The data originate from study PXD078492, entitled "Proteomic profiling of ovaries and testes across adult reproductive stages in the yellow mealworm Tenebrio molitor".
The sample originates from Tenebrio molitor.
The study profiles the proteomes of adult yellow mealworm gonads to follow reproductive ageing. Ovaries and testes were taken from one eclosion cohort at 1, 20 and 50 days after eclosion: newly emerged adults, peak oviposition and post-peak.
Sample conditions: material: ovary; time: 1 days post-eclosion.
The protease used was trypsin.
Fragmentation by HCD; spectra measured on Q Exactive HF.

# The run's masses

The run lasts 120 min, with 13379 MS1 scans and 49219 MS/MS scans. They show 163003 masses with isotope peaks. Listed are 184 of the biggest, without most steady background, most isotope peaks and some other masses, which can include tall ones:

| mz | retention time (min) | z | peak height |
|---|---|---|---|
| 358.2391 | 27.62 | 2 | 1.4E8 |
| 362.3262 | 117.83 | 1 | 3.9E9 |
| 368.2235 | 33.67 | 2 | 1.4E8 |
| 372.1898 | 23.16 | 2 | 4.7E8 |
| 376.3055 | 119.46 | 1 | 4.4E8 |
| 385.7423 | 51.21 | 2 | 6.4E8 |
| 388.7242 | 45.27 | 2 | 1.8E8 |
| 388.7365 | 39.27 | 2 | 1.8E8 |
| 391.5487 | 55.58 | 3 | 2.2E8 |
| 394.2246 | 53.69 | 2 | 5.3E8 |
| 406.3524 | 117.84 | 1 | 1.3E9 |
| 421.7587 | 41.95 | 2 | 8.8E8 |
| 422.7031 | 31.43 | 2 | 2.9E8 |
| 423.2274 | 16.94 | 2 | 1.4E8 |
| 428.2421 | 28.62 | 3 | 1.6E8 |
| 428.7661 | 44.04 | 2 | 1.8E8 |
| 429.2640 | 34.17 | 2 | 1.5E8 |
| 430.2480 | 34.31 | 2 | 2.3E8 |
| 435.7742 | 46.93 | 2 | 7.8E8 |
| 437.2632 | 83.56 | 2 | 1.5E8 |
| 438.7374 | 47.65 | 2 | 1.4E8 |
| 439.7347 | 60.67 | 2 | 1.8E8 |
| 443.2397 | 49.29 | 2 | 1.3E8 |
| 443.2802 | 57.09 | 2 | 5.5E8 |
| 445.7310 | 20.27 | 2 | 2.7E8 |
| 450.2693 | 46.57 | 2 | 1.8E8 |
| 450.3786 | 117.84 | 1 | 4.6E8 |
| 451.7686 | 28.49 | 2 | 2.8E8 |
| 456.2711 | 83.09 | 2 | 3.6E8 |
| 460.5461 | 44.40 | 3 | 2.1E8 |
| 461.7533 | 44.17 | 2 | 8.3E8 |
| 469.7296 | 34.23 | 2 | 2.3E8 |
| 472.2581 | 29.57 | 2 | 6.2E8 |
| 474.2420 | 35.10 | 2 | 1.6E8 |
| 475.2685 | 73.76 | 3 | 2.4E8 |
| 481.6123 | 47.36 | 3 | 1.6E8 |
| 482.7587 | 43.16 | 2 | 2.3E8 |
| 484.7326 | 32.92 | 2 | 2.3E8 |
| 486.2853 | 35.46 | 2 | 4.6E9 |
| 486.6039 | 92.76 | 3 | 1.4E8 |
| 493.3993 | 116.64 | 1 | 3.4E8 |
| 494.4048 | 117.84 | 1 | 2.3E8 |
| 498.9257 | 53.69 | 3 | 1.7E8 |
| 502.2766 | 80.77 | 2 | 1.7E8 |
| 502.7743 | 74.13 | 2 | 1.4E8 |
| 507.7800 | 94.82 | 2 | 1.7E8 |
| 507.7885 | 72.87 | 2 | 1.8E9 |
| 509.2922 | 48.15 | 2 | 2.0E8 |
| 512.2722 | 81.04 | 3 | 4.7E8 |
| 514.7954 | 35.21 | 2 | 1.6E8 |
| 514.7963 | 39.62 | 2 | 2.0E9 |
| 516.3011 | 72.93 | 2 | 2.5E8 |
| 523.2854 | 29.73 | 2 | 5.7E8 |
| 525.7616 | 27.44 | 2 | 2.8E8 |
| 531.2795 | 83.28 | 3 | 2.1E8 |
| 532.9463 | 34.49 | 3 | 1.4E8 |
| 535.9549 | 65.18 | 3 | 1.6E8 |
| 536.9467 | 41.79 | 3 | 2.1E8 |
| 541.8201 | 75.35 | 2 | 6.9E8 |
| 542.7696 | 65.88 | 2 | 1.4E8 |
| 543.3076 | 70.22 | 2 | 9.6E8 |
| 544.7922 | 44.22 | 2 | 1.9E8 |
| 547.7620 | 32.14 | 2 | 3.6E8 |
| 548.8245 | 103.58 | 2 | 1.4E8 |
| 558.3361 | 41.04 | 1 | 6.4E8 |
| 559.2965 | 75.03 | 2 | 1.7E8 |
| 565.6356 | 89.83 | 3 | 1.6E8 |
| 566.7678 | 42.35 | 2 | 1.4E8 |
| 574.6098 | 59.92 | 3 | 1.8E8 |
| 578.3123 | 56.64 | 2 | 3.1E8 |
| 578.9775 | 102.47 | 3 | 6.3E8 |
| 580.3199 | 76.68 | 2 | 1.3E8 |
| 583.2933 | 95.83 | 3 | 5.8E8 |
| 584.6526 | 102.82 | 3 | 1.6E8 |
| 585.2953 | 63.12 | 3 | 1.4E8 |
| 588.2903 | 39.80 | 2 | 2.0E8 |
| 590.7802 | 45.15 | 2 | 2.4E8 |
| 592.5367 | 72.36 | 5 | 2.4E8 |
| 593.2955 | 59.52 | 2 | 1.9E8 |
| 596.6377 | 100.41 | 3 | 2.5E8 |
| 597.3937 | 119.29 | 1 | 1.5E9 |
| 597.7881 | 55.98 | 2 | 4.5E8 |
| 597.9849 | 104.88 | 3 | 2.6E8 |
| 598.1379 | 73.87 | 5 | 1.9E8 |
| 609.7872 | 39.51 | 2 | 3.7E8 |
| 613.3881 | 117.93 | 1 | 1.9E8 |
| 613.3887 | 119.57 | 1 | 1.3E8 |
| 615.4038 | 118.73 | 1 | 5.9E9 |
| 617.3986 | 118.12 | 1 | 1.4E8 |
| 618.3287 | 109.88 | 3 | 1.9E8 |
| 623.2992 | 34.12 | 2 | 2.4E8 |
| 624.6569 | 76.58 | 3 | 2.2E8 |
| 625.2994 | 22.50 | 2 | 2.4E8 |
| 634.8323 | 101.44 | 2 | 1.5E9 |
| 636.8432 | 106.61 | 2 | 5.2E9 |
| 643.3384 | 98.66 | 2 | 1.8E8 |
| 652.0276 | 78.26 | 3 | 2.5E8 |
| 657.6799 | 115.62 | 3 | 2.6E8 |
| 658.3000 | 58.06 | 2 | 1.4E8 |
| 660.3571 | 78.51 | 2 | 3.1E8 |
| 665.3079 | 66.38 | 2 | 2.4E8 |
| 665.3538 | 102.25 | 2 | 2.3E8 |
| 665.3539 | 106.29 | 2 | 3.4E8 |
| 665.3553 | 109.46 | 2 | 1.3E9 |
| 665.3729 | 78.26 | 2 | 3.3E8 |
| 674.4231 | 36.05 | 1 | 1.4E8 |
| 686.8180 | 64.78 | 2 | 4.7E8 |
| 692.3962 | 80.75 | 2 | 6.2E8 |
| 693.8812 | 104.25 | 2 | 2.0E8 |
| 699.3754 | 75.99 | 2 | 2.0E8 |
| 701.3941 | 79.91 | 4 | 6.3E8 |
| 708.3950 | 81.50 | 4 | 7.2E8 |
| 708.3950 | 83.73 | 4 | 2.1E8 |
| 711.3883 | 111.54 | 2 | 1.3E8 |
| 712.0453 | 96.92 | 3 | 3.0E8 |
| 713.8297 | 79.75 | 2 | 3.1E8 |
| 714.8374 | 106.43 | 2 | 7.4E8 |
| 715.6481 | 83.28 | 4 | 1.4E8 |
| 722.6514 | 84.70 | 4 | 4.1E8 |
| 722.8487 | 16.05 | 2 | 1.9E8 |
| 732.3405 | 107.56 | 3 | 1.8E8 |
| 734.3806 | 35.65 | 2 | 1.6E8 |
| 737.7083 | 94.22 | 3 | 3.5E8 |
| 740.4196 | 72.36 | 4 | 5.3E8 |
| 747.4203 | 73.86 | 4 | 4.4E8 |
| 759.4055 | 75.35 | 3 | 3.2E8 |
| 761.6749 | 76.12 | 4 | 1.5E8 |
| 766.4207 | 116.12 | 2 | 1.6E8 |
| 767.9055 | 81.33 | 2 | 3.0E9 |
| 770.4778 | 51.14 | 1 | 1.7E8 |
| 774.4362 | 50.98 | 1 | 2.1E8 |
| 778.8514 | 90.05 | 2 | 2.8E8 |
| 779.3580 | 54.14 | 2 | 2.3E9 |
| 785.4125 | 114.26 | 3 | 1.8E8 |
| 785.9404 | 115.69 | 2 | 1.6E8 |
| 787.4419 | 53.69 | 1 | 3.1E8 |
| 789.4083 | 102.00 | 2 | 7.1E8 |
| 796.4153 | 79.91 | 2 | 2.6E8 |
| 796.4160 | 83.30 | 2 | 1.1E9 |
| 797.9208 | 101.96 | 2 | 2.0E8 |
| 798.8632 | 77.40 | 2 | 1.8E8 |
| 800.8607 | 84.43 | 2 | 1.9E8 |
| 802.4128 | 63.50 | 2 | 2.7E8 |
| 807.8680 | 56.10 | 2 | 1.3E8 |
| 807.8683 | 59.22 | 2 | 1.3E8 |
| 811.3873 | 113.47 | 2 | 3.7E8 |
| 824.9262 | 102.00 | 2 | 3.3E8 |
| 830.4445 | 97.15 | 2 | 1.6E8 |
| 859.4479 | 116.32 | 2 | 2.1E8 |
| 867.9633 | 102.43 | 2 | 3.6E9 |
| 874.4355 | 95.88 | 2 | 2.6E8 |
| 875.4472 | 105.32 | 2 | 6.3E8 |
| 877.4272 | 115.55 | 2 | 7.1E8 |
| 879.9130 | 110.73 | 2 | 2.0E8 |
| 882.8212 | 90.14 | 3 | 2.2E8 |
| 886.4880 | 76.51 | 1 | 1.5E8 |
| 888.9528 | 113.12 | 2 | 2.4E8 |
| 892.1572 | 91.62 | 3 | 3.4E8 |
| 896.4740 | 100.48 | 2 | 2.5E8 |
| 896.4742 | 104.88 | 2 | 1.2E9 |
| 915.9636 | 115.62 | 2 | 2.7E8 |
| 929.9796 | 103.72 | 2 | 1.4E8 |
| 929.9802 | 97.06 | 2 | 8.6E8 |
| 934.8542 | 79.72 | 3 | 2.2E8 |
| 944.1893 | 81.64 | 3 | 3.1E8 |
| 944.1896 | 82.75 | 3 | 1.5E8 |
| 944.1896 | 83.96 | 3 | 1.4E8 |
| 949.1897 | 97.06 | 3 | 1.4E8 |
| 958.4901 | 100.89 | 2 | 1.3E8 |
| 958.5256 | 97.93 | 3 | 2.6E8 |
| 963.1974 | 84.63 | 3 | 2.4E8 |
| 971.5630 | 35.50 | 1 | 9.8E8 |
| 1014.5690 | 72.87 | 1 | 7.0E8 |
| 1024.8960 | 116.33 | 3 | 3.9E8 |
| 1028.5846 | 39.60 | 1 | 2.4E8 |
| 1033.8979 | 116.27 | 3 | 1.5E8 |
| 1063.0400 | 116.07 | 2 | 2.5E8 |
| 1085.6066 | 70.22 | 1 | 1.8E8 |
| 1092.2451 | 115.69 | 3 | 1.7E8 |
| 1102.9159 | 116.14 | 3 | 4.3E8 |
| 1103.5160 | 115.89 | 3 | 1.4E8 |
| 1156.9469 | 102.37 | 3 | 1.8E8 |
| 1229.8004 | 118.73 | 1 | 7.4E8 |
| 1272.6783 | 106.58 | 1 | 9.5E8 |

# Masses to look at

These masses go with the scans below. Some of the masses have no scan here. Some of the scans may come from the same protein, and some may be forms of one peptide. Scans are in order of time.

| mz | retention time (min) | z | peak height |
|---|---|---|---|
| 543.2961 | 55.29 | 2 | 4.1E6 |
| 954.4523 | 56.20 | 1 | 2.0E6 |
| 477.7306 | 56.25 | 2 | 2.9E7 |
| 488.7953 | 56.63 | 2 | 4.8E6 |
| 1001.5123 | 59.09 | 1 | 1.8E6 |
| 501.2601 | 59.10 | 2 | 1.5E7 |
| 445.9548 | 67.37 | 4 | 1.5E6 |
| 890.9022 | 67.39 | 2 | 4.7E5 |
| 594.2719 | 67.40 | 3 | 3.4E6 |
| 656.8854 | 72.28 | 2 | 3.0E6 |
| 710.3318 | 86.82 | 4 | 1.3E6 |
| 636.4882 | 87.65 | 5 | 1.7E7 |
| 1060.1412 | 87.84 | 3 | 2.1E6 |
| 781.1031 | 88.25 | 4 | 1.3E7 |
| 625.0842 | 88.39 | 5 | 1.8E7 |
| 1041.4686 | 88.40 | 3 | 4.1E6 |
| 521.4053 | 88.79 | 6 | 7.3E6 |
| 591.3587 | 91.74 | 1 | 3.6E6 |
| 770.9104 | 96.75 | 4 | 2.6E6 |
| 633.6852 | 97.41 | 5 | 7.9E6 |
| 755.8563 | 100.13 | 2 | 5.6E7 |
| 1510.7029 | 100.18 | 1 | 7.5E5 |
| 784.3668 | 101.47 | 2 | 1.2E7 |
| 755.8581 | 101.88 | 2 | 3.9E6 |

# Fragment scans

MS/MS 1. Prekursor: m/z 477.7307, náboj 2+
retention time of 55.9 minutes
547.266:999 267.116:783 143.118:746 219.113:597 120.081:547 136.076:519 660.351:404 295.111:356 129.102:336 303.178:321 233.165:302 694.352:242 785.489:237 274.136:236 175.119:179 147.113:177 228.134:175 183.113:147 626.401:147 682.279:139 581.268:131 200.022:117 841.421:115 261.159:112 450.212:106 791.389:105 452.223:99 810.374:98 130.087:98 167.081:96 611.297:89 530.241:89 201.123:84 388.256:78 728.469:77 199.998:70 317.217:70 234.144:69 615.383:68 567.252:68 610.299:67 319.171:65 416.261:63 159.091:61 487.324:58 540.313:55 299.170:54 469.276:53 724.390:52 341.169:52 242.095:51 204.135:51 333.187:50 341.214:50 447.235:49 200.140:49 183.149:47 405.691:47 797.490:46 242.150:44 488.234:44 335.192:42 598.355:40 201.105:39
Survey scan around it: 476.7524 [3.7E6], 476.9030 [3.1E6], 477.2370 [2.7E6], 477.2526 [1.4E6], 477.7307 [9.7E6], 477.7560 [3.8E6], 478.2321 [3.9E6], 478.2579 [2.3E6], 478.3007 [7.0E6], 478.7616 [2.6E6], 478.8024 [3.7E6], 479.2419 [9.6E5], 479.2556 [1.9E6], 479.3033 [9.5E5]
Candidate peptides:
  YMLPMGSR (secure, 99%)
From: Hexamerin 2 (Q95PI7)
Annotated peaks: 136.076 (imm Y) | 175.119 (y1+) | 267.116 (a2+) | 274.136 (y5++) | 295.111 (b2+) | 319.171 (y3+) | 450.212 (y4+) | 530.241 (y5-NH3+) | 547.266 (y5+) | 660.351 (y6+) | 791.389 (y7+)

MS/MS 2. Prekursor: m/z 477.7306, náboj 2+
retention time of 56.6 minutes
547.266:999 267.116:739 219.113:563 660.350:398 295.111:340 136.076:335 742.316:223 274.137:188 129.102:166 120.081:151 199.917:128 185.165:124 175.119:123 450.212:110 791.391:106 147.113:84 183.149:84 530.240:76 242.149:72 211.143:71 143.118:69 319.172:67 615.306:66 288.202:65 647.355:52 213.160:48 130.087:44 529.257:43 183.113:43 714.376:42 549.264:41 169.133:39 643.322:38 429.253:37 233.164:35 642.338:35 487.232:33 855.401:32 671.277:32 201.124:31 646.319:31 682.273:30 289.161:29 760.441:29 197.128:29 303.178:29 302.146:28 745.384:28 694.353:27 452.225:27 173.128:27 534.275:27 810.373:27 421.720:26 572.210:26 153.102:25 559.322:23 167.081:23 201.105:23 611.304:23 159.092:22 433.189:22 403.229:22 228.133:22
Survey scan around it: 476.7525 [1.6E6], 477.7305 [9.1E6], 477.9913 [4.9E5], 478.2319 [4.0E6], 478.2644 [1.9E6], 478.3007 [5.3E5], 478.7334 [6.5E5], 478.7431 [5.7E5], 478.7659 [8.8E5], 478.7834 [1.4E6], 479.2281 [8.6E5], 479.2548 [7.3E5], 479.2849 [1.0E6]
Same precursor as scan 1. Recurring here: scan 1's b2+, y1+, y3+, y4+, y5+, y5++, y6+ and y7+.
Candidate peptides:
  YMLPMGSR (secure, 99%)
From: Hexamerin 2 (Q95PI7)
Annotated peaks: 136.076 (imm Y) | 175.119 (y1+) | 183.149 (LP-CO internal) | 211.143 (LP internal) | 267.116 (a2+) | 274.137 (y5++) | 295.111 (b2+) | 302.146 (y3-NH3+) | 319.172 (y3+) | 433.189 (y4-NH3+) | 450.212 (y4+) | 529.257 (y5-H2O+) | 530.240 (y5-NH3+) | 547.266 (y5+) | 642.338 (y6-H2O+) | 643.322 (y6-NH3+) | 660.350 (y6+) | 791.391 (y7+)

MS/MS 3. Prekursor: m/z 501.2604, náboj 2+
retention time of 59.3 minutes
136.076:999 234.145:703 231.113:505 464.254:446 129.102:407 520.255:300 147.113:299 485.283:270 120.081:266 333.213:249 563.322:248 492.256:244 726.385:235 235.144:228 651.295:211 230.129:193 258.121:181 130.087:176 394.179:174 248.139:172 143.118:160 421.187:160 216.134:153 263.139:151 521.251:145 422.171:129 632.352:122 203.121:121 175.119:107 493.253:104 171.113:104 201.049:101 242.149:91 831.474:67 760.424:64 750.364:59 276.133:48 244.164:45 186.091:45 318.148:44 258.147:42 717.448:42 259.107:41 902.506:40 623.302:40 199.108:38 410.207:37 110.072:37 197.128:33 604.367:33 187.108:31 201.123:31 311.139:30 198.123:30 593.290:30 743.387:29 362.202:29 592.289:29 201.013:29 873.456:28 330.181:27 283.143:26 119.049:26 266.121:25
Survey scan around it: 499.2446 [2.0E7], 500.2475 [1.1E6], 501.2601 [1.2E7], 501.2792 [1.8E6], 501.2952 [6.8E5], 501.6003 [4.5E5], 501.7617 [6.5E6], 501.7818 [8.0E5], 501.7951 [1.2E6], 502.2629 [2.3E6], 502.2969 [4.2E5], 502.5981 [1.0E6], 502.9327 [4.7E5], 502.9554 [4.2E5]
Candidate peptides:
  QFYVMVSK (secure, 99%)
From: Hexamerin 2 (Q95PI7)
Annotated peaks: 120.081 (imm F) | 129.102 (y1-H2O+) | 130.087 (y1-NH3+) | 136.076 (imm Y) | 147.113 (y1+) | 187.108 (VS internal) | 216.134 (y2-H2O+) | 234.145 (y2+) | 235.144 (YV-CO internal) | 248.139 (a2+) | 258.121 (b2-H2O+) | 259.107 (b2-NH3+) | 263.139 (YV internal) | 276.133 (b2+) | 283.143 (FY-CO internal) | 311.139 (FY internal) | 318.148 (MVS internal) | 333.213 (y3+) | 394.179 (YVM internal) | 410.207 (FYV internal) | 421.187 (b3-H2O+) | 422.171 (b3-NH3+) | 464.254 (y4+) | 492.256 (prec-H2O++) | 520.255 (b4-H2O+) | 563.322 (y5+) | 651.295 (b5-H2O+) | 726.385 (y6+) | 750.364 (b6-H2O+) | 873.456 (y7+)

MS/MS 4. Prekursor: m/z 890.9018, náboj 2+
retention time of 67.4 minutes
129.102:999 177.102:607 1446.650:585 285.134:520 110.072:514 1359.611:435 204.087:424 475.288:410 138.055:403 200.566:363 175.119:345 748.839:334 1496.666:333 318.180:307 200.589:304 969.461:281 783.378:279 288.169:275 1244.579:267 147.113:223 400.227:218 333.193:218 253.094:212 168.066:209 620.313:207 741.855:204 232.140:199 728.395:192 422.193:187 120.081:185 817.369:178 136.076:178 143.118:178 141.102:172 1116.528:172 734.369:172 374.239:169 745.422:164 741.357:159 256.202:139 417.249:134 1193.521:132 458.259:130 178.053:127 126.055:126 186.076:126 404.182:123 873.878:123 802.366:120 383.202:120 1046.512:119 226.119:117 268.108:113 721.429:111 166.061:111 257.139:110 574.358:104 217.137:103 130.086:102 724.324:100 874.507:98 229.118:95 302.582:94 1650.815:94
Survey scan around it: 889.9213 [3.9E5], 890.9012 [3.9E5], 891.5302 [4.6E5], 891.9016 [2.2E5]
Candidate peptides:
  FHHDQFWYGYPQR (secure, 99%)
From: Hexamerin 2 (Q95PI7)
Annotated peaks: 110.072 (imm H) | 120.081 (imm F) | 136.076 (imm Y) | 175.119 (y1+) | 257.139 (a2+) | 285.134 (b2+) | 383.202 (y3-NH3+) | 400.227 (y3+) | 404.182 (b3-H2O+) | 422.193 (b3+) | 620.313 (y5+) | 748.839 (y11++) | 783.378 (y6+) | 817.369 (y12++) | 969.461 (y7+) | 1116.528 (y8+) | 1244.579 (y9+) | 1359.611 (y10+) | 1496.666 (y11+)

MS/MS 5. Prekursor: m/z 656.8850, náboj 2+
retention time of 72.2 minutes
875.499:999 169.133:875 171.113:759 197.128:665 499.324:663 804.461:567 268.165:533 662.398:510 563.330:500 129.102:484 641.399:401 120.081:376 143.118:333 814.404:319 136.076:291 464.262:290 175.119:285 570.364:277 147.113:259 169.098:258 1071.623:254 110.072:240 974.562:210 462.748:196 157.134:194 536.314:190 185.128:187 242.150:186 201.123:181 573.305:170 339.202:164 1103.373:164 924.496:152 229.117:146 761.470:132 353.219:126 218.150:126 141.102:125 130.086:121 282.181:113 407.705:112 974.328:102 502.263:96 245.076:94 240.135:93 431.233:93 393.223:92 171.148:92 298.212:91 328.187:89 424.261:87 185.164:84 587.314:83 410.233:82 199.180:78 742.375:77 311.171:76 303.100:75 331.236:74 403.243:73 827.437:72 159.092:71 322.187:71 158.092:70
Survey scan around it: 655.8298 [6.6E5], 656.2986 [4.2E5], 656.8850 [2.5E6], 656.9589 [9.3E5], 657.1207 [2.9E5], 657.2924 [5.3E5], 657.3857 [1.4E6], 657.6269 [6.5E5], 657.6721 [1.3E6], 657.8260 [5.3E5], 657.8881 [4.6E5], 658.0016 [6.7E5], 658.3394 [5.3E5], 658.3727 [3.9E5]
Candidate peptides:
  VAAPVAYAAPAIAK (secure, 99%)
From: Uncharacterized protein (GEV33_008419, A0A8J6HHB4)
Annotated peaks: 129.102 (y1-H2O+) | 130.086 (y1-NH3+) | 136.076 (imm Y) | 141.102 (AP-CO internal) | 143.118 (a2+) | 147.113 (y1+) | 157.134 (AI-CO internal) | 169.098 (AP internal) | 169.133 (PV-CO internal) | 171.113 (b2+) | 185.128 (AI internal) | 197.128 (PV internal) | 201.123 (y2-NH3+) | 218.150 (y2+) | 240.135 (AAP internal) | 242.150 (b3+) | 268.165 (APV internal) | 282.181 (PAI internal) | 311.171 (AAPA internal) | 331.236 (y3+) | 339.202 (b4+) | 353.219 (APAI internal) | 499.324 (y5+) | 502.263 (PVAYA internal) | 536.314 (y11++) | 570.364 (y6+) | 573.305 (PVAYAA internal) | 641.399 (y7+) | 804.461 (y8+) | 875.499 (y9+) | 974.562 (y10+) | 1071.623 (y11+)

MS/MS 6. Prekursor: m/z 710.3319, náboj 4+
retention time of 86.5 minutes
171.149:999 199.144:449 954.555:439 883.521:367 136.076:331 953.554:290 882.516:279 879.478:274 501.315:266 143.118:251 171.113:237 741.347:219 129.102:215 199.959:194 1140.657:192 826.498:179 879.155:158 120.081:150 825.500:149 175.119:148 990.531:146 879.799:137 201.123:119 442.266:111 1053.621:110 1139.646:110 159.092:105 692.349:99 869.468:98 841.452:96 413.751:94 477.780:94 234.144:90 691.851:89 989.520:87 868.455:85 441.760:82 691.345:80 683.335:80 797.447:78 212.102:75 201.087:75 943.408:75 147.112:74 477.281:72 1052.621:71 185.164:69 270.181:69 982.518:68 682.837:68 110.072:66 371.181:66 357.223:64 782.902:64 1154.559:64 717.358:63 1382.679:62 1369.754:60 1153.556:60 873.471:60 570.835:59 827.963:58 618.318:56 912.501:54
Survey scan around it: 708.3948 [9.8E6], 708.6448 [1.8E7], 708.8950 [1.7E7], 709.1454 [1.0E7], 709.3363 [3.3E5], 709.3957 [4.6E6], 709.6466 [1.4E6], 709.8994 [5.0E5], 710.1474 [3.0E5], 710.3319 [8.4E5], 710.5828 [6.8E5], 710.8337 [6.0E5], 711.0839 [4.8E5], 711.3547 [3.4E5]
Candidate peptides:
  AVVAEAYAPAHYDFGYAVSDPHTGDSK (uncertain, 60%)
From: Uncharacterized protein (GEV33_008419, A0A8J6HHB4), if the peptide is right
Annotated peaks: 110.072 (imm H) | 120.081 (imm F) | 129.102 (y1-H2O+) | 136.076 (imm Y) | 143.118 (a2+) | 147.112 (y1+) | 171.113 (b2+) | 234.144 (y2+) | 270.181 (b3+) | 371.181 (y7++) | 741.347 (y7+) | 943.408 (y9+)

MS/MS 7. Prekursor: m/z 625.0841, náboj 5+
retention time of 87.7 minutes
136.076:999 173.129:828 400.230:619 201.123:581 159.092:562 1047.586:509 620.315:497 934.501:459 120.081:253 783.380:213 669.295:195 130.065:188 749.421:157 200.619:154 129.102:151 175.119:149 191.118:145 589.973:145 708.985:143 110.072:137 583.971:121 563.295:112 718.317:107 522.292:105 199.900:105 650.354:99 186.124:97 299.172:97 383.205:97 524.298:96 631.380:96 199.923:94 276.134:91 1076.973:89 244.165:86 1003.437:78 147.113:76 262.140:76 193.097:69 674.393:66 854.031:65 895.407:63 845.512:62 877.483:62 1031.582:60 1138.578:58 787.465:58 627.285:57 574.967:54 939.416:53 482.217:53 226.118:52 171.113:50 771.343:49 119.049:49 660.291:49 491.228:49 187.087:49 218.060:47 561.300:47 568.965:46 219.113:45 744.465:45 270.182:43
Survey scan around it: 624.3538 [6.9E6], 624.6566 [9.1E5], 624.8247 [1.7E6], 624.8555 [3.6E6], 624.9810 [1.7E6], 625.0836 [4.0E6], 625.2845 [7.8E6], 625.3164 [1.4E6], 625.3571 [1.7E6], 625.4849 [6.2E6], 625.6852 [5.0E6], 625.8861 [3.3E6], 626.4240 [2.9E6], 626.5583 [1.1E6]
Relative to scan 4, this peptide measures about 1340.60 Da heavier. Shared peaks include that scan's y1+, y3+, y5+ and y6+.
Candidate peptides:
  AFGVHDQSHSFQFHHDQFWYGYPQR (probable, 90%)
From: Hexamerin 2 (Q95PI7)
Annotated peaks: 110.072 (imm H) | 120.081 (imm F) | 136.076 (imm Y) | 159.092 (imm W) | 175.119 (y1+) | 191.118 (a2+) | 200.619 (y3++) | 219.113 (b2+) | 226.118 (PQ internal) | 276.134 (b3+) | 383.205 (y3-NH3+) | 400.230 (y3+) | 563.295 (y4+) | 620.315 (y5+) | 627.285 (b6+) | 669.295 (b17+++) | 718.317 (b18+++) | 783.380 (y6+) | 939.416 (b16++) | 1003.437 (b17++) | 1076.973 (b18++)
Likely interfering peptide: TVLGQVQFLDK (2+, m/z 624.35): 147.113 (y1+) | 201.123 (b2+) | 262.140 (y2+) | 522.292 (y4+) | 650.354 (y5+) | 749.421 (y6+) | 877.483 (y7+) | 934.501 (y8+) | 1047.586 (y9+)

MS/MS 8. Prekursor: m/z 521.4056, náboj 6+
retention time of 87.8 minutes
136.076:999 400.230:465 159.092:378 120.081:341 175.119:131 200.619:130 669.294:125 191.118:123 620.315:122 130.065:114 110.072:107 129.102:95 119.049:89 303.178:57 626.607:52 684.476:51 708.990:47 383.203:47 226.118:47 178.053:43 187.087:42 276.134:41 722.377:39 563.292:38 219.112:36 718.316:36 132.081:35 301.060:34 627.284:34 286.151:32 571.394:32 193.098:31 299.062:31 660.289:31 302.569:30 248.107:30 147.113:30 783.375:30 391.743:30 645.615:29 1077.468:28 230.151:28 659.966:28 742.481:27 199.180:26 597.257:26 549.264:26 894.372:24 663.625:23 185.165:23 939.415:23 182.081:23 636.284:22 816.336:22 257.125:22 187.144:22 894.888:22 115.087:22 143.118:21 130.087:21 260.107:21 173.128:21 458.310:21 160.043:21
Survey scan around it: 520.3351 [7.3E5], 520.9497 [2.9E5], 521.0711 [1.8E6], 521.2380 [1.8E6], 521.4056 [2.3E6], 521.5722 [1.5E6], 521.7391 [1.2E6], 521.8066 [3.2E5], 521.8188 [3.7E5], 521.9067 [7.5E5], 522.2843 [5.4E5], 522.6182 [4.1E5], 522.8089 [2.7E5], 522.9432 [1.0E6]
Candidate peptides:
  AFGVHDQSHSFQFHHDQFWYGYPQR at M+2 (secure, 98%)
From: Hexamerin 2 (Q95PI7)
Annotated peaks: 110.072 (imm H) | 120.081 (imm F) | 136.076 (imm Y) | 159.092 (imm W) | 175.119 (y1+) | 191.118 (a2+) | 200.619 (y3++) | 219.112 (b2+) | 226.118 (PQ internal) | 276.134 (b3+) | 286.151 (y2-NH3+) | 303.178 (y2+) | 383.203 (y3-NH3+) | 400.230 (y3+) | 563.292 (y4+) | 620.315 (y5+) | 626.607 (b16+++) | 627.284 (b6+) | 669.294 (b17+++) | 718.316 (b18+++) | 783.375 (y6+) | 939.415 (b16++)

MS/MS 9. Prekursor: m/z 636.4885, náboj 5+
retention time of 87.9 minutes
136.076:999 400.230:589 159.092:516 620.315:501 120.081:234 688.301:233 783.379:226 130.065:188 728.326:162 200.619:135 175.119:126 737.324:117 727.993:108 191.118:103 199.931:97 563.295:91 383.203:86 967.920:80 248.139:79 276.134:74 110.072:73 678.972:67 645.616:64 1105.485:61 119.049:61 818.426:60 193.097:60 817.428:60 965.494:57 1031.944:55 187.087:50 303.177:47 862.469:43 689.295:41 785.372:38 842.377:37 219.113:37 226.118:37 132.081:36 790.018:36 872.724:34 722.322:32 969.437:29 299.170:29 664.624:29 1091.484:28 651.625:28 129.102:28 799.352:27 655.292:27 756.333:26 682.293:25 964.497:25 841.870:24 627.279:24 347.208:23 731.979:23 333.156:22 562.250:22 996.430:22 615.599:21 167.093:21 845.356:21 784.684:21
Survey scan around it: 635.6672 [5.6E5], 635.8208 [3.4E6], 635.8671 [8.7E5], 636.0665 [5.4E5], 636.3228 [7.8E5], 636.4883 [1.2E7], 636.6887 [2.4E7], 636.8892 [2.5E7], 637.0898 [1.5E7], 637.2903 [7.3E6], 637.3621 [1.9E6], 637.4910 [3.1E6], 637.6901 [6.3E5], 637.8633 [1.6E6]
Candidate peptides: unassigned

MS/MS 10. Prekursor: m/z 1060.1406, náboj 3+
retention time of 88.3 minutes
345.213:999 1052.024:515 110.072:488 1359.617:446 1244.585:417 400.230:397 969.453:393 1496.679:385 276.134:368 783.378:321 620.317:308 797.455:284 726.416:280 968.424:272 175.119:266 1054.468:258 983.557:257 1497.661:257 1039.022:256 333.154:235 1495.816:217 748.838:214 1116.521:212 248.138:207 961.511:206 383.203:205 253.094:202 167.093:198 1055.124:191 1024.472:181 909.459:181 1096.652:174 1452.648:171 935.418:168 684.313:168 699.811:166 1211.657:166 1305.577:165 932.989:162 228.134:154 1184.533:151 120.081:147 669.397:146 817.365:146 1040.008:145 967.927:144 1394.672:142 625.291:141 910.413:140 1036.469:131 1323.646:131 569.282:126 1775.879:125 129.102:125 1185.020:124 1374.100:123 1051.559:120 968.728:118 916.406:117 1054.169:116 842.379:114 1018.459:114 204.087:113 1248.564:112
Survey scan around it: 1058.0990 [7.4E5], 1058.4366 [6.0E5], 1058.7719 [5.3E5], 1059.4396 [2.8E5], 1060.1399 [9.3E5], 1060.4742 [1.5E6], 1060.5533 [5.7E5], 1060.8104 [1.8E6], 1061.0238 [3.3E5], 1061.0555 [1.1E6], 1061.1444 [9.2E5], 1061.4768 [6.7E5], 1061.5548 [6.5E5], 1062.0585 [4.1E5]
Compared with scan 7, this peptide measures about 57.02 Da heavier. Recurring here: that scan's y1+, y3+, y5+ and y6+. Shifted by that mass, divided by the ion's charge: that scan's b2+ to 276.134, b3+ to 333.154, b6+ to 684.313, b16++ to 967.927.
Candidate peptides:
  [Carbamidomethyl]-AFGVHDQSHSFQFHHDQFWYGYPQR (favoured, 70%)
From: Hexamerin 2 (Q95PI7), if the peptide is right
Annotated peaks: 110.072 (imm H) | 120.081 (imm F) | 175.119 (y1+) | 248.138 (a2+) | 253.094 (HD internal) | 276.134 (b2+) | 333.154 (b3+) | 383.203 (y3-NH3+) | 400.230 (y3+) | 569.282 (b5+) | 620.317 (y5+) | 684.313 (b6+) | 699.811 (b12++) | 748.838 (y11++) | 783.378 (y6+) | 817.365 (y12++) | 910.413 (b15++) | 967.927 (b16++) | 968.424 (b16++ 13C) | 969.453 (y7+) | 1018.459 (b9-H2O+) | 1036.469 (b9+) | 1054.468 (prec-NH3+++) | 1116.521 (y8+) | 1244.585 (y9+) | 1305.577 (y20++) | 1359.617 (y10+) | 1374.100 (y21++) | 1496.679 (y11+)

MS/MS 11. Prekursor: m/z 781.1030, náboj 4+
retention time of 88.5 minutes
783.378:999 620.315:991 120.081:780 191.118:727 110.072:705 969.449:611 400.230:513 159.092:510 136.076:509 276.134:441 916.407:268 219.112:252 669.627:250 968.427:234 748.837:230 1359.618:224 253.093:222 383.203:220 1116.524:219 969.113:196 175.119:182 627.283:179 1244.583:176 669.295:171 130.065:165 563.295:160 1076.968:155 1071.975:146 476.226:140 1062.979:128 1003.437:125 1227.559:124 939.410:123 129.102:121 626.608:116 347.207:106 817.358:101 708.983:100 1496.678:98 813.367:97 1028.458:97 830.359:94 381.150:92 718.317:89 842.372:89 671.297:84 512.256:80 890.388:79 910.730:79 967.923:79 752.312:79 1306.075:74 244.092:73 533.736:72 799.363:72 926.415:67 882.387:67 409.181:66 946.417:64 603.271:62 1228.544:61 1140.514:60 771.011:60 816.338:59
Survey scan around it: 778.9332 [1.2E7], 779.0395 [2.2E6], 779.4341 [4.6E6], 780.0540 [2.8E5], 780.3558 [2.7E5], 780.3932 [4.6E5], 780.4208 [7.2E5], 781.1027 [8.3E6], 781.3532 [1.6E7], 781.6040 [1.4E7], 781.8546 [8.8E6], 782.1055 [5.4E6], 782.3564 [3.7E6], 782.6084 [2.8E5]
The same neutral mass as scan 7, in a different charge state. Recurring here: scan 7's b17+++, b18++, b18+++, y1+, y3+, y4+, y5+ and y6+.
Candidate peptides:
  AFGVHDQSHSFQFHHDQFWYGYPQR (secure, 99%)
From: Hexamerin 2 (Q95PI7)
Annotated peaks: 110.072 (imm H) | 120.081 (imm F) | 136.076 (imm Y) | 159.092 (imm W) | 175.119 (y1+) | 191.118 (a2+) | 219.112 (b2+) | 244.092 (DQ internal) | 253.093 (HD internal) | 276.134 (b3+) | 381.150 (HDQ internal) | 383.203 (y3-NH3+) | 400.230 (y3+) | 409.181 (GVHD internal) | 512.256 (b5+) | 533.736 (b10++) | 563.295 (y4+) | 620.315 (y5+) | 626.608 (b16+++) | 627.283 (b6+) | 669.295 (b17+++) | 669.627 (b17+++ 13C) | 671.297 (b12++) | 718.317 (b18+++) | 748.837 (y11++) | 783.378 (y6+) | 813.367 (b14++) | 817.358 (y12++) | 842.372 (b8+) | 882.387 (y13-NH3++) | 916.407 (y21+++) | 939.410 (b16++) | 946.417 (y14-NH3++) | 968.427 (y23+++) | 969.449 (y7+) | 1003.437 (b17++) | 1028.458 (y15++) | 1062.979 (y16-H2O++) | 1071.975 (y16++) | 1076.968 (b18++) | 1116.524 (y8+) | 1140.514 (y17++) | 1227.559 (y9-NH3+) | 1244.583 (y9+) | 1359.618 (y10+) | 1496.678 (y11+)

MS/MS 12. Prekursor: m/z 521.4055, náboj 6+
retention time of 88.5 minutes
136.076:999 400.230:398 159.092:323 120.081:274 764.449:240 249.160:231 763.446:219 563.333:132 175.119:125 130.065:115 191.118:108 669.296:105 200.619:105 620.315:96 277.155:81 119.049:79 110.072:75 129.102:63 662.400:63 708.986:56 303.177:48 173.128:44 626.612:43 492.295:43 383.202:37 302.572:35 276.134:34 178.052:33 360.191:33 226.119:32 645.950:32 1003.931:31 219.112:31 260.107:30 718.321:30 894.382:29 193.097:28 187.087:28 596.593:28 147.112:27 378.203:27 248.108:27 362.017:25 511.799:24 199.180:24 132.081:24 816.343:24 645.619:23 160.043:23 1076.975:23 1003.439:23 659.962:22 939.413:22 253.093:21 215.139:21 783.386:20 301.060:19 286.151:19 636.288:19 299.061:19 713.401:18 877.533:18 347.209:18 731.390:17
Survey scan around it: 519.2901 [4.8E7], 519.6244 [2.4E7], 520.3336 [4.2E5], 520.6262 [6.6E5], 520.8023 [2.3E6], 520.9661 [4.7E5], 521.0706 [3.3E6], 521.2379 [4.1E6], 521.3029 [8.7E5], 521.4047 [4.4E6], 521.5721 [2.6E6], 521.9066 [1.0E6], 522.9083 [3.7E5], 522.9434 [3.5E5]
Candidate peptides:
  AFGVHDQSHSFQFHHDQFWYGYPQR at M+2 (probable, 90%)
From: Hexamerin 2 (Q95PI7)
Annotated peaks: 110.072 (imm H) | 120.081 (imm F) | 136.076 (imm Y) | 159.092 (imm W) | 175.119 (y1+) | 191.118 (a2+) | 200.619 (y3++) | 219.112 (b2+) | 226.119 (PQ internal) | 253.093 (HD internal) | 276.134 (b3+) | 286.151 (y2-NH3+) | 303.177 (y2+) | 383.202 (y3-NH3+) | 400.230 (y3+) | 620.315 (y5+) | 626.612 (b16+++) | 669.296 (b17+++) | 718.321 (b18+++) | 783.386 (y6+) | 939.413 (b16++) | 1003.439 (b17++) | 1076.975 (b18++)

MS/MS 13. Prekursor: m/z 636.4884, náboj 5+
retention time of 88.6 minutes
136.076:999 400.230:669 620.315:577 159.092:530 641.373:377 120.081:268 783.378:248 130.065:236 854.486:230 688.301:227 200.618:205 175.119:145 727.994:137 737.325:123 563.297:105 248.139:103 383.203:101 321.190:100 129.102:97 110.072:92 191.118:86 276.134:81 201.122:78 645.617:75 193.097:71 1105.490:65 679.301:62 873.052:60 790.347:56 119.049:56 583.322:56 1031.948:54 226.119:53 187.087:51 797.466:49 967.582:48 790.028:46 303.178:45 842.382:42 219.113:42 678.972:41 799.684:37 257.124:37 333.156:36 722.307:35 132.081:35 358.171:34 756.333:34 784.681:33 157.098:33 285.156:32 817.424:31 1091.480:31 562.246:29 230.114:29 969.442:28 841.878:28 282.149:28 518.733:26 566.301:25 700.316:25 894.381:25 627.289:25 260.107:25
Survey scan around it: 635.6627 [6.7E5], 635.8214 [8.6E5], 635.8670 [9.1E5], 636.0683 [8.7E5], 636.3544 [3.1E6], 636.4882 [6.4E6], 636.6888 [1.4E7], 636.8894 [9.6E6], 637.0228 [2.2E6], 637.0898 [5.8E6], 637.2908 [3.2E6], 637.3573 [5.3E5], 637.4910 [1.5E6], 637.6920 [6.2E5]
Candidate peptides: none found

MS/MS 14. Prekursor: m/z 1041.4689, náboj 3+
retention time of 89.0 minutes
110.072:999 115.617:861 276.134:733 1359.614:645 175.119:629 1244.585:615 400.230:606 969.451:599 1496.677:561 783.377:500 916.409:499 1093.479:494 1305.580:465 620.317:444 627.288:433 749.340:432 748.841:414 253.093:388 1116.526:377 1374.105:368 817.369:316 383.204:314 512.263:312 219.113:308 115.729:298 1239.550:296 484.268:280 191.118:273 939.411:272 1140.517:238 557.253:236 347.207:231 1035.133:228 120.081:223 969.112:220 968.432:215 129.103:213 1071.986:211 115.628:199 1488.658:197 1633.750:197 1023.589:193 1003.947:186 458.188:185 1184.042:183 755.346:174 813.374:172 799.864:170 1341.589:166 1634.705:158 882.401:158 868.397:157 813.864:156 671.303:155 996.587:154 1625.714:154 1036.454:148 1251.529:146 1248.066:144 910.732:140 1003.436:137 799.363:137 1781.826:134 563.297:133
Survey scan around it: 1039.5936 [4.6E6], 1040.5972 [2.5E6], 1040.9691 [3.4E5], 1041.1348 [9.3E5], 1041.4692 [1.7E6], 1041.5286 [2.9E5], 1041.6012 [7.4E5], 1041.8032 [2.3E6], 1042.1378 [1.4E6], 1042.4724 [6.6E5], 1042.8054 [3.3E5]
Candidate peptides:
  AFGVHDQSHSFQFHHDQFWYGYPQR at M+1 (secure, 99%)
From: Hexamerin 2 (Q95PI7)
Annotated peaks: 110.072 (imm H) | 120.081 (imm F) | 175.119 (y1+) | 191.118 (a2+) | 219.113 (b2+) | 253.093 (HD internal) | 276.134 (b3+) | 383.204 (y3-NH3+) | 400.230 (y3+) | 484.268 (a5+) | 512.263 (b5+) | 563.297 (y4+) | 620.317 (y5+) | 627.288 (b6+) | 671.303 (b12++) | 748.841 (y11++) | 749.340 (y11++ 13C) | 755.346 (b7+) | 783.377 (y6+) | 813.374 (b14++) | 817.369 (y12++) | 882.401 (y13-NH3++) | 939.411 (b16++) | 968.432 (y23+++) | 969.451 (y7+) | 1003.436 (b17++) | 1035.133 (prec-H2O+++) | 1071.986 (y16++) | 1116.526 (y8+) | 1140.517 (y17++) | 1184.042 (y18++) | 1239.550 (y19-NH3++) | 1244.585 (y9+) | 1248.066 (y19++) | 1251.529 (b20++) | 1305.580 (y20++) | 1341.589 (b12+) | 1359.614 (y10+) | 1374.105 (y21++) | 1488.658 (b13+) | 1496.677 (y11+) | 1625.714 (b14+) | 1633.750 (y12+)

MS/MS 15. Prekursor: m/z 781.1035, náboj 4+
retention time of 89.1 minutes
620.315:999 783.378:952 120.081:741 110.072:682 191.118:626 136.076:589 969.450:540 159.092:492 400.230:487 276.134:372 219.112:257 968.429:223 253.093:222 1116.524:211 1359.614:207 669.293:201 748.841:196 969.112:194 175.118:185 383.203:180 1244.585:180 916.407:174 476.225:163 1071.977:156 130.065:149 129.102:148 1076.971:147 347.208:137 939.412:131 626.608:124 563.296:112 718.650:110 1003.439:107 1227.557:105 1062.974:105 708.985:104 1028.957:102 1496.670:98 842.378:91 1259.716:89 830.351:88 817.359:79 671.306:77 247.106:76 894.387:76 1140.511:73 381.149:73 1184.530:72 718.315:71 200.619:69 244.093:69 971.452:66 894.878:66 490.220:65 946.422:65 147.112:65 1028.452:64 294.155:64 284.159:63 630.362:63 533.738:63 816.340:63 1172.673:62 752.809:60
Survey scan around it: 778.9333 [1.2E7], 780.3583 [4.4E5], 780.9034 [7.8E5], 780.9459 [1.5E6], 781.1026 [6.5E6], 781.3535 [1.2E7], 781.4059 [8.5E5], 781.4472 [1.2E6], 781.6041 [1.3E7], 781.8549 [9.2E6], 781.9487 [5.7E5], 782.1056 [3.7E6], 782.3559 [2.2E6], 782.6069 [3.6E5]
The same neutral mass as scan 7, at another charge. The peaks in common include that scan's b18++, b18+++, y1+, y3+, y3++, y4+, y5+ and y6+.
Candidate peptides:
  AFGVHDQSHSFQFHHDQFWYGYPQR (secure, 99%)
From: Hexamerin 2 (Q95PI7)
Annotated peaks: 110.072 (imm H) | 120.081 (imm F) | 136.076 (imm Y) | 159.092 (imm W) | 175.118 (y1+) | 191.118 (a2+) | 200.619 (y3++) | 219.112 (b2+) | 244.093 (DQ internal) | 253.093 (HD internal) | 276.134 (b3+) | 294.155 (GVH internal) | 381.149 (HDQ internal) | 383.203 (y3-NH3+) | 400.230 (y3+) | 490.220 (b9++) | 533.738 (b10++) | 563.296 (y4+) | 620.315 (y5+) | 626.608 (b16+++) | 669.293 (b17+++) | 671.306 (b12++) | 718.315 (b18+++) | 718.650 (b18+++ 13C) | 748.841 (y11++) | 783.378 (y6+) | 817.359 (y12++) | 842.378 (b8+) | 916.407 (y21+++) | 939.412 (b16++) | 946.422 (y14-NH3++) | 968.429 (y23+++) | 969.450 (y7+) | 1003.439 (b17++) | 1062.974 (y16-H2O++) | 1071.977 (y16++) | 1076.971 (b18++) | 1116.524 (y8+) | 1140.511 (y17++) | 1227.557 (y9-NH3+) | 1244.585 (y9+) | 1359.614 (y10+) | 1496.670 (y11+)

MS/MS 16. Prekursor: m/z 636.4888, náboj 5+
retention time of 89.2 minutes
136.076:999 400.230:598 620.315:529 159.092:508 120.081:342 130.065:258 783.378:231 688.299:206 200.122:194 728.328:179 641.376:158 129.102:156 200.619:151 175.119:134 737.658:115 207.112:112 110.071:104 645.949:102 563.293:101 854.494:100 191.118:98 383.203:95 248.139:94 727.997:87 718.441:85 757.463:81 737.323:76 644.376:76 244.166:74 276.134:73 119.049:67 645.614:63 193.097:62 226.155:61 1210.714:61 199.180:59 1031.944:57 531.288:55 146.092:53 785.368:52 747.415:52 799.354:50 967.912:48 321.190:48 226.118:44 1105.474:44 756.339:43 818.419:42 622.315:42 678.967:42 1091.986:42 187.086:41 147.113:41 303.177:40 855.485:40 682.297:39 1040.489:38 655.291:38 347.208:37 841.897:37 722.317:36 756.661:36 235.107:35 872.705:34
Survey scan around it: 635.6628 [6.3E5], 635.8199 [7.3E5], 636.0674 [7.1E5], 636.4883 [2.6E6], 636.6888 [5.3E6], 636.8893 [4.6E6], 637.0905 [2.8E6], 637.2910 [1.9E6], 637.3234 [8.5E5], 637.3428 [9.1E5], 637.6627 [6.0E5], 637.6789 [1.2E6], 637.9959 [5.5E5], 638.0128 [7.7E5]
Candidate peptides: no confident match

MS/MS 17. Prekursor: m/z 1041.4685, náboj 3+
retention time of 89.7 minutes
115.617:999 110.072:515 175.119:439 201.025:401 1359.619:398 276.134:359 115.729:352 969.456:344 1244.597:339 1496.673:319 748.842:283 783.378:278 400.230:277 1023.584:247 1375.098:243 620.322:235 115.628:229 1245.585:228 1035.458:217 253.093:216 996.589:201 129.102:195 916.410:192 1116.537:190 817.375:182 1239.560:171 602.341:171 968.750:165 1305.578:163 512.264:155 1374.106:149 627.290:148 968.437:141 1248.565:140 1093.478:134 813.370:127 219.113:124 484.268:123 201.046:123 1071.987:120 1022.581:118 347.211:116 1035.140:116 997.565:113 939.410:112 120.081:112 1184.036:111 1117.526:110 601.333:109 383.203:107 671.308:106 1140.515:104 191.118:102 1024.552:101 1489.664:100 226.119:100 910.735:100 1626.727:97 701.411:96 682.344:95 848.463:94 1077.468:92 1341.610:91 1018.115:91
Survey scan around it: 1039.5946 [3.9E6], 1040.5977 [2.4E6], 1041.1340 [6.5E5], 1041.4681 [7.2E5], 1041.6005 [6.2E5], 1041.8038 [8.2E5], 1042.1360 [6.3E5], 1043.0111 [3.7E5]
Candidate peptides:
  AFGVHDQSHSFQFHHDQFWYGYPQR at M+1 (secure, 99%)
From: Hexamerin 2 (Q95PI7)
Annotated peaks: 110.072 (imm H) | 120.081 (imm F) | 175.119 (y1+) | 191.118 (a2+) | 219.113 (b2+) | 226.119 (PQ internal) | 253.093 (HD internal) | 276.134 (b3+) | 383.203 (y3-NH3+) | 400.230 (y3+) | 484.268 (a5+) | 512.264 (b5+) | 620.322 (y5+) | 627.290 (b6+) | 671.308 (b12++) | 748.842 (y11++) | 783.378 (y6+) | 813.370 (b14++) | 817.375 (y12++) | 939.410 (b16++) | 968.437 (y23+++) | 969.456 (y7+) | 1035.140 (prec-H2O+++) | 1035.458 (prec-NH3+++) | 1071.987 (y16++) | 1116.537 (y8+) | 1140.515 (y17++) | 1184.036 (y18++) | 1239.560 (y19-NH3++) | 1244.597 (y9+) | 1305.578 (y20++) | 1341.610 (b12+) | 1359.619 (y10+) | 1374.106 (y21++) | 1496.673 (y11+)

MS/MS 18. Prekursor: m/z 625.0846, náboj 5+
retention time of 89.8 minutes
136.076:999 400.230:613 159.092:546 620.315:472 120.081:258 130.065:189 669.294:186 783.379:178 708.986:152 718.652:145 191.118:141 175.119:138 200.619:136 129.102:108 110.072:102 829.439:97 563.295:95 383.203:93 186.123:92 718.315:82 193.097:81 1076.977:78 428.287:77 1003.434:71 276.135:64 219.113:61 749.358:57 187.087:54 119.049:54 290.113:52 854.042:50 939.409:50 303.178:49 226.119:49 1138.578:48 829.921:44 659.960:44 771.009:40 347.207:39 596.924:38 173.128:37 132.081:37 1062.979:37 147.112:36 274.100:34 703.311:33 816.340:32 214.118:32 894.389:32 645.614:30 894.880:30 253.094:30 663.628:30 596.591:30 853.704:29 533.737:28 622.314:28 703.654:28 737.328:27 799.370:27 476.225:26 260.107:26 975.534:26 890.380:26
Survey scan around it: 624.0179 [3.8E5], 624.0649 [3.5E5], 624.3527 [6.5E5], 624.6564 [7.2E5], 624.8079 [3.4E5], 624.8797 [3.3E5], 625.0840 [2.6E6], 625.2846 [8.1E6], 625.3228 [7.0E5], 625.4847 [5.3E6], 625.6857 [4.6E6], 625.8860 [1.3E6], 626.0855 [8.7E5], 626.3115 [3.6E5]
Same neutral mass as scan 15, at another charge. Recurring here: that scan's b18++, b18+++, y1+, y3+, y3++, y4+, y5+ and y6+.
Candidate peptides:
  AFGVHDQSHSFQFHHDQFWYGYPQR (secure, 99%)
From: Hexamerin 2 (Q95PI7)
Annotated peaks: 110.072 (imm H) | 120.081 (imm F) | 136.076 (imm Y) | 159.092 (imm W) | 175.119 (y1+) | 191.118 (a2+) | 200.619 (y3++) | 219.113 (b2+) | 226.119 (PQ internal) | 253.094 (HD internal) | 276.135 (b3+) | 303.178 (y2+) | 383.203 (y3-NH3+) | 400.230 (y3+) | 533.737 (b10++) | 563.295 (y4+) | 620.315 (y5+) | 669.294 (b17+++) | 718.315 (b18+++) | 718.652 (b18+++ 13C) | 783.379 (y6+) | 853.704 (b21+++) | 854.042 (b21+++ 13C) | 939.409 (b16++) | 1003.434 (b17++) | 1062.979 (y16-H2O++) | 1076.977 (b18++)

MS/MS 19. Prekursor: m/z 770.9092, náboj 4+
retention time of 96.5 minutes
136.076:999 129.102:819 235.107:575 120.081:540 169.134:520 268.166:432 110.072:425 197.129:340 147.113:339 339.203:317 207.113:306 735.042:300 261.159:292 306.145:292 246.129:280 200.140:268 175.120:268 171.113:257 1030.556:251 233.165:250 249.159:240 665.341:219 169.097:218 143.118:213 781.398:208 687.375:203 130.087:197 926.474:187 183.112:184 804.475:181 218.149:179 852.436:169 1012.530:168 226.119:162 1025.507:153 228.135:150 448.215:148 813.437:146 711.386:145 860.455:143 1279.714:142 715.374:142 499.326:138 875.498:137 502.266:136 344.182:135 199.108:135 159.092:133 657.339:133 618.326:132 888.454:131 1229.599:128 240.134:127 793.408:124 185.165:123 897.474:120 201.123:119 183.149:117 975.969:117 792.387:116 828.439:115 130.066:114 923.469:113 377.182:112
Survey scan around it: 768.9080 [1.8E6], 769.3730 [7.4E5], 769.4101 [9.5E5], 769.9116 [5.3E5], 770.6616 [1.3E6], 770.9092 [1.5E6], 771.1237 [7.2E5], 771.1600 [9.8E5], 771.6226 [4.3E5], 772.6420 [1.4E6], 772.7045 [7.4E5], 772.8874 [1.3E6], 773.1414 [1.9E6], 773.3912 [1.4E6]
Candidate peptides:
  YAAPVAAYAAAPVAHAYAAPVAHAYAAPAIAK at M+1 (probable, 90%)
From: Uncharacterized protein (GEV33_008419, A0A8J6HHB4)
Annotated peaks: 110.072 (imm H) | 129.102 (y1-H2O+) | 130.087 (y1-NH3+) | 136.076 (imm Y) | 147.113 (y1+) | 200.140 (y2-H2O+) | 201.123 (y2-NH3+) | 207.113 (a2+) | 218.149 (y2+) | 235.107 (b2+) | 240.134 (AAP internal) | 268.166 (APV internal) | 306.145 (b3+) | 339.203 (AAPV internal) | 377.182 (AAYA internal) | 499.326 (y5+) | 502.266 (b5+) | 687.375 (y21+++) | 875.498 (y9+) | 1030.556 (y21++) | 1279.714 (y13+)

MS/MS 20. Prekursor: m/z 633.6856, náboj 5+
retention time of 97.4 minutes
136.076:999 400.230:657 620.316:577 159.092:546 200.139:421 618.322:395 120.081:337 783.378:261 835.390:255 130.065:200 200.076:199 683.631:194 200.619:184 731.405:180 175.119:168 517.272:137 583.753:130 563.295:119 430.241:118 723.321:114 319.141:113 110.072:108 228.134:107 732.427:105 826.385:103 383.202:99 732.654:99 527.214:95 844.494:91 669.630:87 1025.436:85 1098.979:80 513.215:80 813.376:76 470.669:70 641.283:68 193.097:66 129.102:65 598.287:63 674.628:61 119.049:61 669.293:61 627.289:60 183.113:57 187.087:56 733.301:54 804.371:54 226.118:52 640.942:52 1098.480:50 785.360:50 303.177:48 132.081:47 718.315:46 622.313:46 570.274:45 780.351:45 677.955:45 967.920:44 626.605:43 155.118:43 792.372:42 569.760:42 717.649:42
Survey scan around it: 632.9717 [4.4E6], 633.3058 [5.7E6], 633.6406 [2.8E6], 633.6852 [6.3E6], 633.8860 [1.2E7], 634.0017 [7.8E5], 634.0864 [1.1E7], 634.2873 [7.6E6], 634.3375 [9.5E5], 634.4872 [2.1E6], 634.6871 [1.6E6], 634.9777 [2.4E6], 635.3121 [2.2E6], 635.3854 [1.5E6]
Candidate peptides:
  [Carbamyl]-AFGVHDQSHSFQFHHDQFWYGYPQR (outside chance, 35%)
From: Hexamerin 2 (Q95PI7), if the peptide is right
Annotated peaks: 110.072 (imm H) | 120.081 (imm F) | 136.076 (imm Y) | 159.092 (imm W) | 175.119 (y1+) | 200.619 (y3++) | 226.118 (PQ internal) | 303.177 (y2+) | 319.141 (b3+) | 383.202 (y3-NH3+) | 400.230 (y3+) | 563.295 (y4+) | 620.316 (y5+) | 640.942 (b16+++) | 683.631 (b17+++) | 732.654 (b18+++) | 780.351 (b7-H2O+) | 783.378 (y6+) | 1098.480 (b18++) | 1098.979 (b18++ 13C)

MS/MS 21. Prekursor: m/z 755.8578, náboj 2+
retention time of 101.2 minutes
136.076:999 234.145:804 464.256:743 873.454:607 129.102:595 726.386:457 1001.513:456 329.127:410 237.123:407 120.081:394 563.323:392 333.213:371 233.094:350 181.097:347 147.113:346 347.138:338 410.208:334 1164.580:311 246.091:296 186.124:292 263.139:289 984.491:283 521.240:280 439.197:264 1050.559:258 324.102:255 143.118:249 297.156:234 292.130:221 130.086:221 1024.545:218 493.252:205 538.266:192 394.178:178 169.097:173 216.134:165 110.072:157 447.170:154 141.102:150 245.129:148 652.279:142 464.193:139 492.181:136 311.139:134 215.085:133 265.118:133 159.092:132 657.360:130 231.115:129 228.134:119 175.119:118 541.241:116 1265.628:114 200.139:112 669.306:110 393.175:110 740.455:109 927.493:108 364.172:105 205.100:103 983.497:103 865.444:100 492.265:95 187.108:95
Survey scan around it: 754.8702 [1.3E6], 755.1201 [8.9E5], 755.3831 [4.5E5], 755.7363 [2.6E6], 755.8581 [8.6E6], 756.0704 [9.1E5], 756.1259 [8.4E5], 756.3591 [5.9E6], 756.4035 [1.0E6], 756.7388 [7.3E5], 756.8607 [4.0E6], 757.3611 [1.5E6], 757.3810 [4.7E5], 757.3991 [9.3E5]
Relative to scan 3, this peptide measures about 509.19 Da heavier. Recurring here: that scan's y1+, y2+, y3+, y4+, y5+, y6+ and y7+.
Candidate peptides:
  GGMTYQFYVMVSK (secure, 99%)
From: Hexamerin 2 (Q95PI7)
Annotated peaks: 120.081 (imm F) | 129.102 (y1-H2O+) | 130.086 (y1-NH3+) | 136.076 (imm Y) | 147.113 (y1+) | 169.097 (VS-H2O internal) | 187.108 (VS internal) | 205.100 (MT-CO internal) | 215.085 (MT-H2O internal) | 216.134 (y2-H2O+) | 231.115 (VM internal) | 233.094 (MT internal) | 234.145 (y2+) | 237.123 (TY-CO internal) | 246.091 (b3+) | 263.139 (YV internal) | 265.118 (TY internal) | 292.130 (YQ internal) | 311.139 (FY internal) | 329.127 (b4-H2O+) | 333.213 (y3+) | 347.138 (b4+) | 393.175 (TYQ internal) | 394.178 (YVM internal) | 410.208 (FYV internal) | 439.197 (YQF internal) | 464.256 (y4+) | 538.266 (QFYV internal) | 563.323 (y5+) | 726.386 (y6+) | 873.454 (y7+) | 983.497 (y8-H2O+) | 984.491 (y8-NH3+) | 1001.513 (y8+) | 1164.580 (y9+) | 1265.628 (y10+)

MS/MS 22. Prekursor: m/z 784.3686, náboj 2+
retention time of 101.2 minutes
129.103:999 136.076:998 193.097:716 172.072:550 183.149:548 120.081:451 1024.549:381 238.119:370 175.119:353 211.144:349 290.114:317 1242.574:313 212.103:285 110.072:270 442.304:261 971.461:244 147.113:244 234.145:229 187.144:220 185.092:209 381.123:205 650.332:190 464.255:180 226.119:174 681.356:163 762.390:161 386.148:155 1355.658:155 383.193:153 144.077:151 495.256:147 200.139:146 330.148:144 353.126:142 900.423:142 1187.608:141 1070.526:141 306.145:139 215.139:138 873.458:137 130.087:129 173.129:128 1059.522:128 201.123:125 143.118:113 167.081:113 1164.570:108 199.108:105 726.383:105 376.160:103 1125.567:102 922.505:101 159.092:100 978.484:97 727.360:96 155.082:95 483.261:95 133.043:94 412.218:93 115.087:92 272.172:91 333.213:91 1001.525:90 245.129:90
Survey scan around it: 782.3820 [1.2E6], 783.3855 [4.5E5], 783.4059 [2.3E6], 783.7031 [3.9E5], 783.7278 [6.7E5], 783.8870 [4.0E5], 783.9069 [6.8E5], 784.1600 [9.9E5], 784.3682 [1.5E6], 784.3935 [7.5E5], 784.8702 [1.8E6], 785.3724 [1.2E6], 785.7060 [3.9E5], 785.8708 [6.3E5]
Against scan 21, the neutral mass is about 57.02 Da heavier. Recurring here: scan 21's y1+, y2+, y3+, y4+, y6+, y7+, y8+ and y9+.
Candidate peptides:
  [Carbamidomethyl]-GGMTYQFYVMVSK (favoured, 80%)
From: Hexamerin 2 (Q95PI7), if the peptide is right
Annotated peaks: 120.081 (imm F) | 129.103 (y1-H2O+) | 130.087 (y1-NH3+) | 136.076 (imm Y) | 144.077 (a2+) | 147.113 (y1+) | 172.072 (b2+) | 234.145 (y2+) | 333.213 (y3+) | 386.148 (b4-H2O+) | 464.255 (y4+) | 726.383 (y6+) | 727.360 (y12++) | 873.458 (y7+) | 1001.525 (y8+) | 1164.570 (y9+)

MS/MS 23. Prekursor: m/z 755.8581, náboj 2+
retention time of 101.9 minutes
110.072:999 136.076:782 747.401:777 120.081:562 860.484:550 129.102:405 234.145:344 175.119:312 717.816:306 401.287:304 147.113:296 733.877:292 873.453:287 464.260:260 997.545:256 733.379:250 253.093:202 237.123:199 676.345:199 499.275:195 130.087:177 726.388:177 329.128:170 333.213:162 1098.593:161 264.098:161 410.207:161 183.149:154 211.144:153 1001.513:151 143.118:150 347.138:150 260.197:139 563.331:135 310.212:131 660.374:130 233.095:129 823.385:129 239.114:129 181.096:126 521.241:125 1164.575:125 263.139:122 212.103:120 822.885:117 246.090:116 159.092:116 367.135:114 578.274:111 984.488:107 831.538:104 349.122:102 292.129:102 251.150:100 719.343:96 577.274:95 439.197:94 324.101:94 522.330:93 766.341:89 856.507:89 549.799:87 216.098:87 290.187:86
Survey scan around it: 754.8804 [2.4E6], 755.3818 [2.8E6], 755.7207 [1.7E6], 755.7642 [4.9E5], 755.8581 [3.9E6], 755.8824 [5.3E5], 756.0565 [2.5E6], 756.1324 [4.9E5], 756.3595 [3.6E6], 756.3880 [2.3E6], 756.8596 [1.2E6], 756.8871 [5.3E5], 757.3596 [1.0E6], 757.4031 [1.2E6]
The same precursor as scan 21. The peaks in common include that scan's b4+, y1+, y2+, y3+, y6+, y7+, y8+ and y9+.
Candidate peptides:
  GGMTYQFYVMVSK (secure, 99%)
From: Hexamerin 2 (Q95PI7)
Annotated peaks: 120.081 (imm F) | 129.102 (y1-H2O+) | 130.087 (y1-NH3+) | 136.076 (imm Y) | 147.113 (y1+) | 234.145 (y2+) | 246.090 (b3+) | 329.128 (b4-H2O+) | 333.213 (y3+) | 347.138 (b4+) | 410.207 (FYV internal) | 439.197 (YQF internal) | 726.388 (y6+) | 873.453 (y7+) | 984.488 (y8-NH3+) | 1001.513 (y8+) | 1164.575 (y9+)

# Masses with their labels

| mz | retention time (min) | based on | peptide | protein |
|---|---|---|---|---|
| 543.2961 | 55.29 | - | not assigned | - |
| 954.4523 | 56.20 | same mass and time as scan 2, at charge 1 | YMLPMGSR | Hexamerin 2 (Q95PI7) |
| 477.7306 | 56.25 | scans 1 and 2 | YMLPMGSR | Hexamerin 2 (Q95PI7) |
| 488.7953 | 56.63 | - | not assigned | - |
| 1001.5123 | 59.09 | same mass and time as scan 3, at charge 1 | QFYVMVSK | Hexamerin 2 (Q95PI7) |
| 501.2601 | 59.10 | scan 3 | QFYVMVSK | Hexamerin 2 (Q95PI7) |
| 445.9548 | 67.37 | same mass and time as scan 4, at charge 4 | FHHDQFWYGYPQR | Hexamerin 2 (Q95PI7) |
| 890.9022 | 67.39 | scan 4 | FHHDQFWYGYPQR | Hexamerin 2 (Q95PI7) |
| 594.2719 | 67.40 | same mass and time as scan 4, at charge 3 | FHHDQFWYGYPQR | Hexamerin 2 (Q95PI7) |
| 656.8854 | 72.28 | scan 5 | VAAPVAYAAPAIAK | Uncharacterized protein (A0A8J6HHB4) |
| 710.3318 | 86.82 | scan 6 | AVVAEAYAPAHYDFGYAVSDPHTGDSK (uncertain) | Uncharacterized protein (A0A8J6HHB4), if the peptide is right |
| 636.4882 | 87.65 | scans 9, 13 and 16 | not assigned | - |
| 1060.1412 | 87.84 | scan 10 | [Carbamidomethyl]-AFGVHDQSHSFQFHHDQFWYGYPQR (uncertain) | Hexamerin 2 (Q95PI7), if the peptide is right |
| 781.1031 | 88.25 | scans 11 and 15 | AFGVHDQSHSFQFHHDQFWYGYPQR | Hexamerin 2 (Q95PI7) |
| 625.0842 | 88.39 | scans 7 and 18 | AFGVHDQSHSFQFHHDQFWYGYPQR | Hexamerin 2 (Q95PI7) |
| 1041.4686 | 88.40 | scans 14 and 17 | AFGVHDQSHSFQFHHDQFWYGYPQR at M+1 | Hexamerin 2 (Q95PI7) |
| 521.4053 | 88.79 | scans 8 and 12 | AFGVHDQSHSFQFHHDQFWYGYPQR at M+2 | Hexamerin 2 (Q95PI7) |
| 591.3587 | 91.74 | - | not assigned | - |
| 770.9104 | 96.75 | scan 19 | YAAPVAAYAAAPVAHAYAAPVAHAYAAPAIAK at M+1 | Uncharacterized protein (A0A8J6HHB4) |
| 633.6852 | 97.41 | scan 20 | [Carbamyl]-AFGVHDQSHSFQFHHDQFWYGYPQR (only a guess) | Hexamerin 2 (Q95PI7), if the peptide is right |
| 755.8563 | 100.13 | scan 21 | GGMTYQFYVMVSK | Hexamerin 2 (Q95PI7) |
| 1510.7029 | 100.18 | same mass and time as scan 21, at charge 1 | GGMTYQFYVMVSK | Hexamerin 2 (Q95PI7) |
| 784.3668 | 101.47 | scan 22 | [Carbamidomethyl]-GGMTYQFYVMVSK (uncertain) | Hexamerin 2 (Q95PI7), if the peptide is right |
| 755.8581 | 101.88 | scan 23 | GGMTYQFYVMVSK | Hexamerin 2 (Q95PI7) |

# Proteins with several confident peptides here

- Scans 1, 2, 3, 4, 7, 8, 11, 12, 14, 15, 17, 18, 21 and 23: 5 peptides of Hexamerin 2 (Q95PI7). These scans cover residues 583-628 of its 702 residues. Scans 10, 20 and 22 may belong here too.
- Scans 5 and 19: 2 peptides of Uncharacterized protein (GEV33_008419, A0A8J6HHB4). These scans cover residues 180-225 of its 929 residues. Scan 6 may belong here too.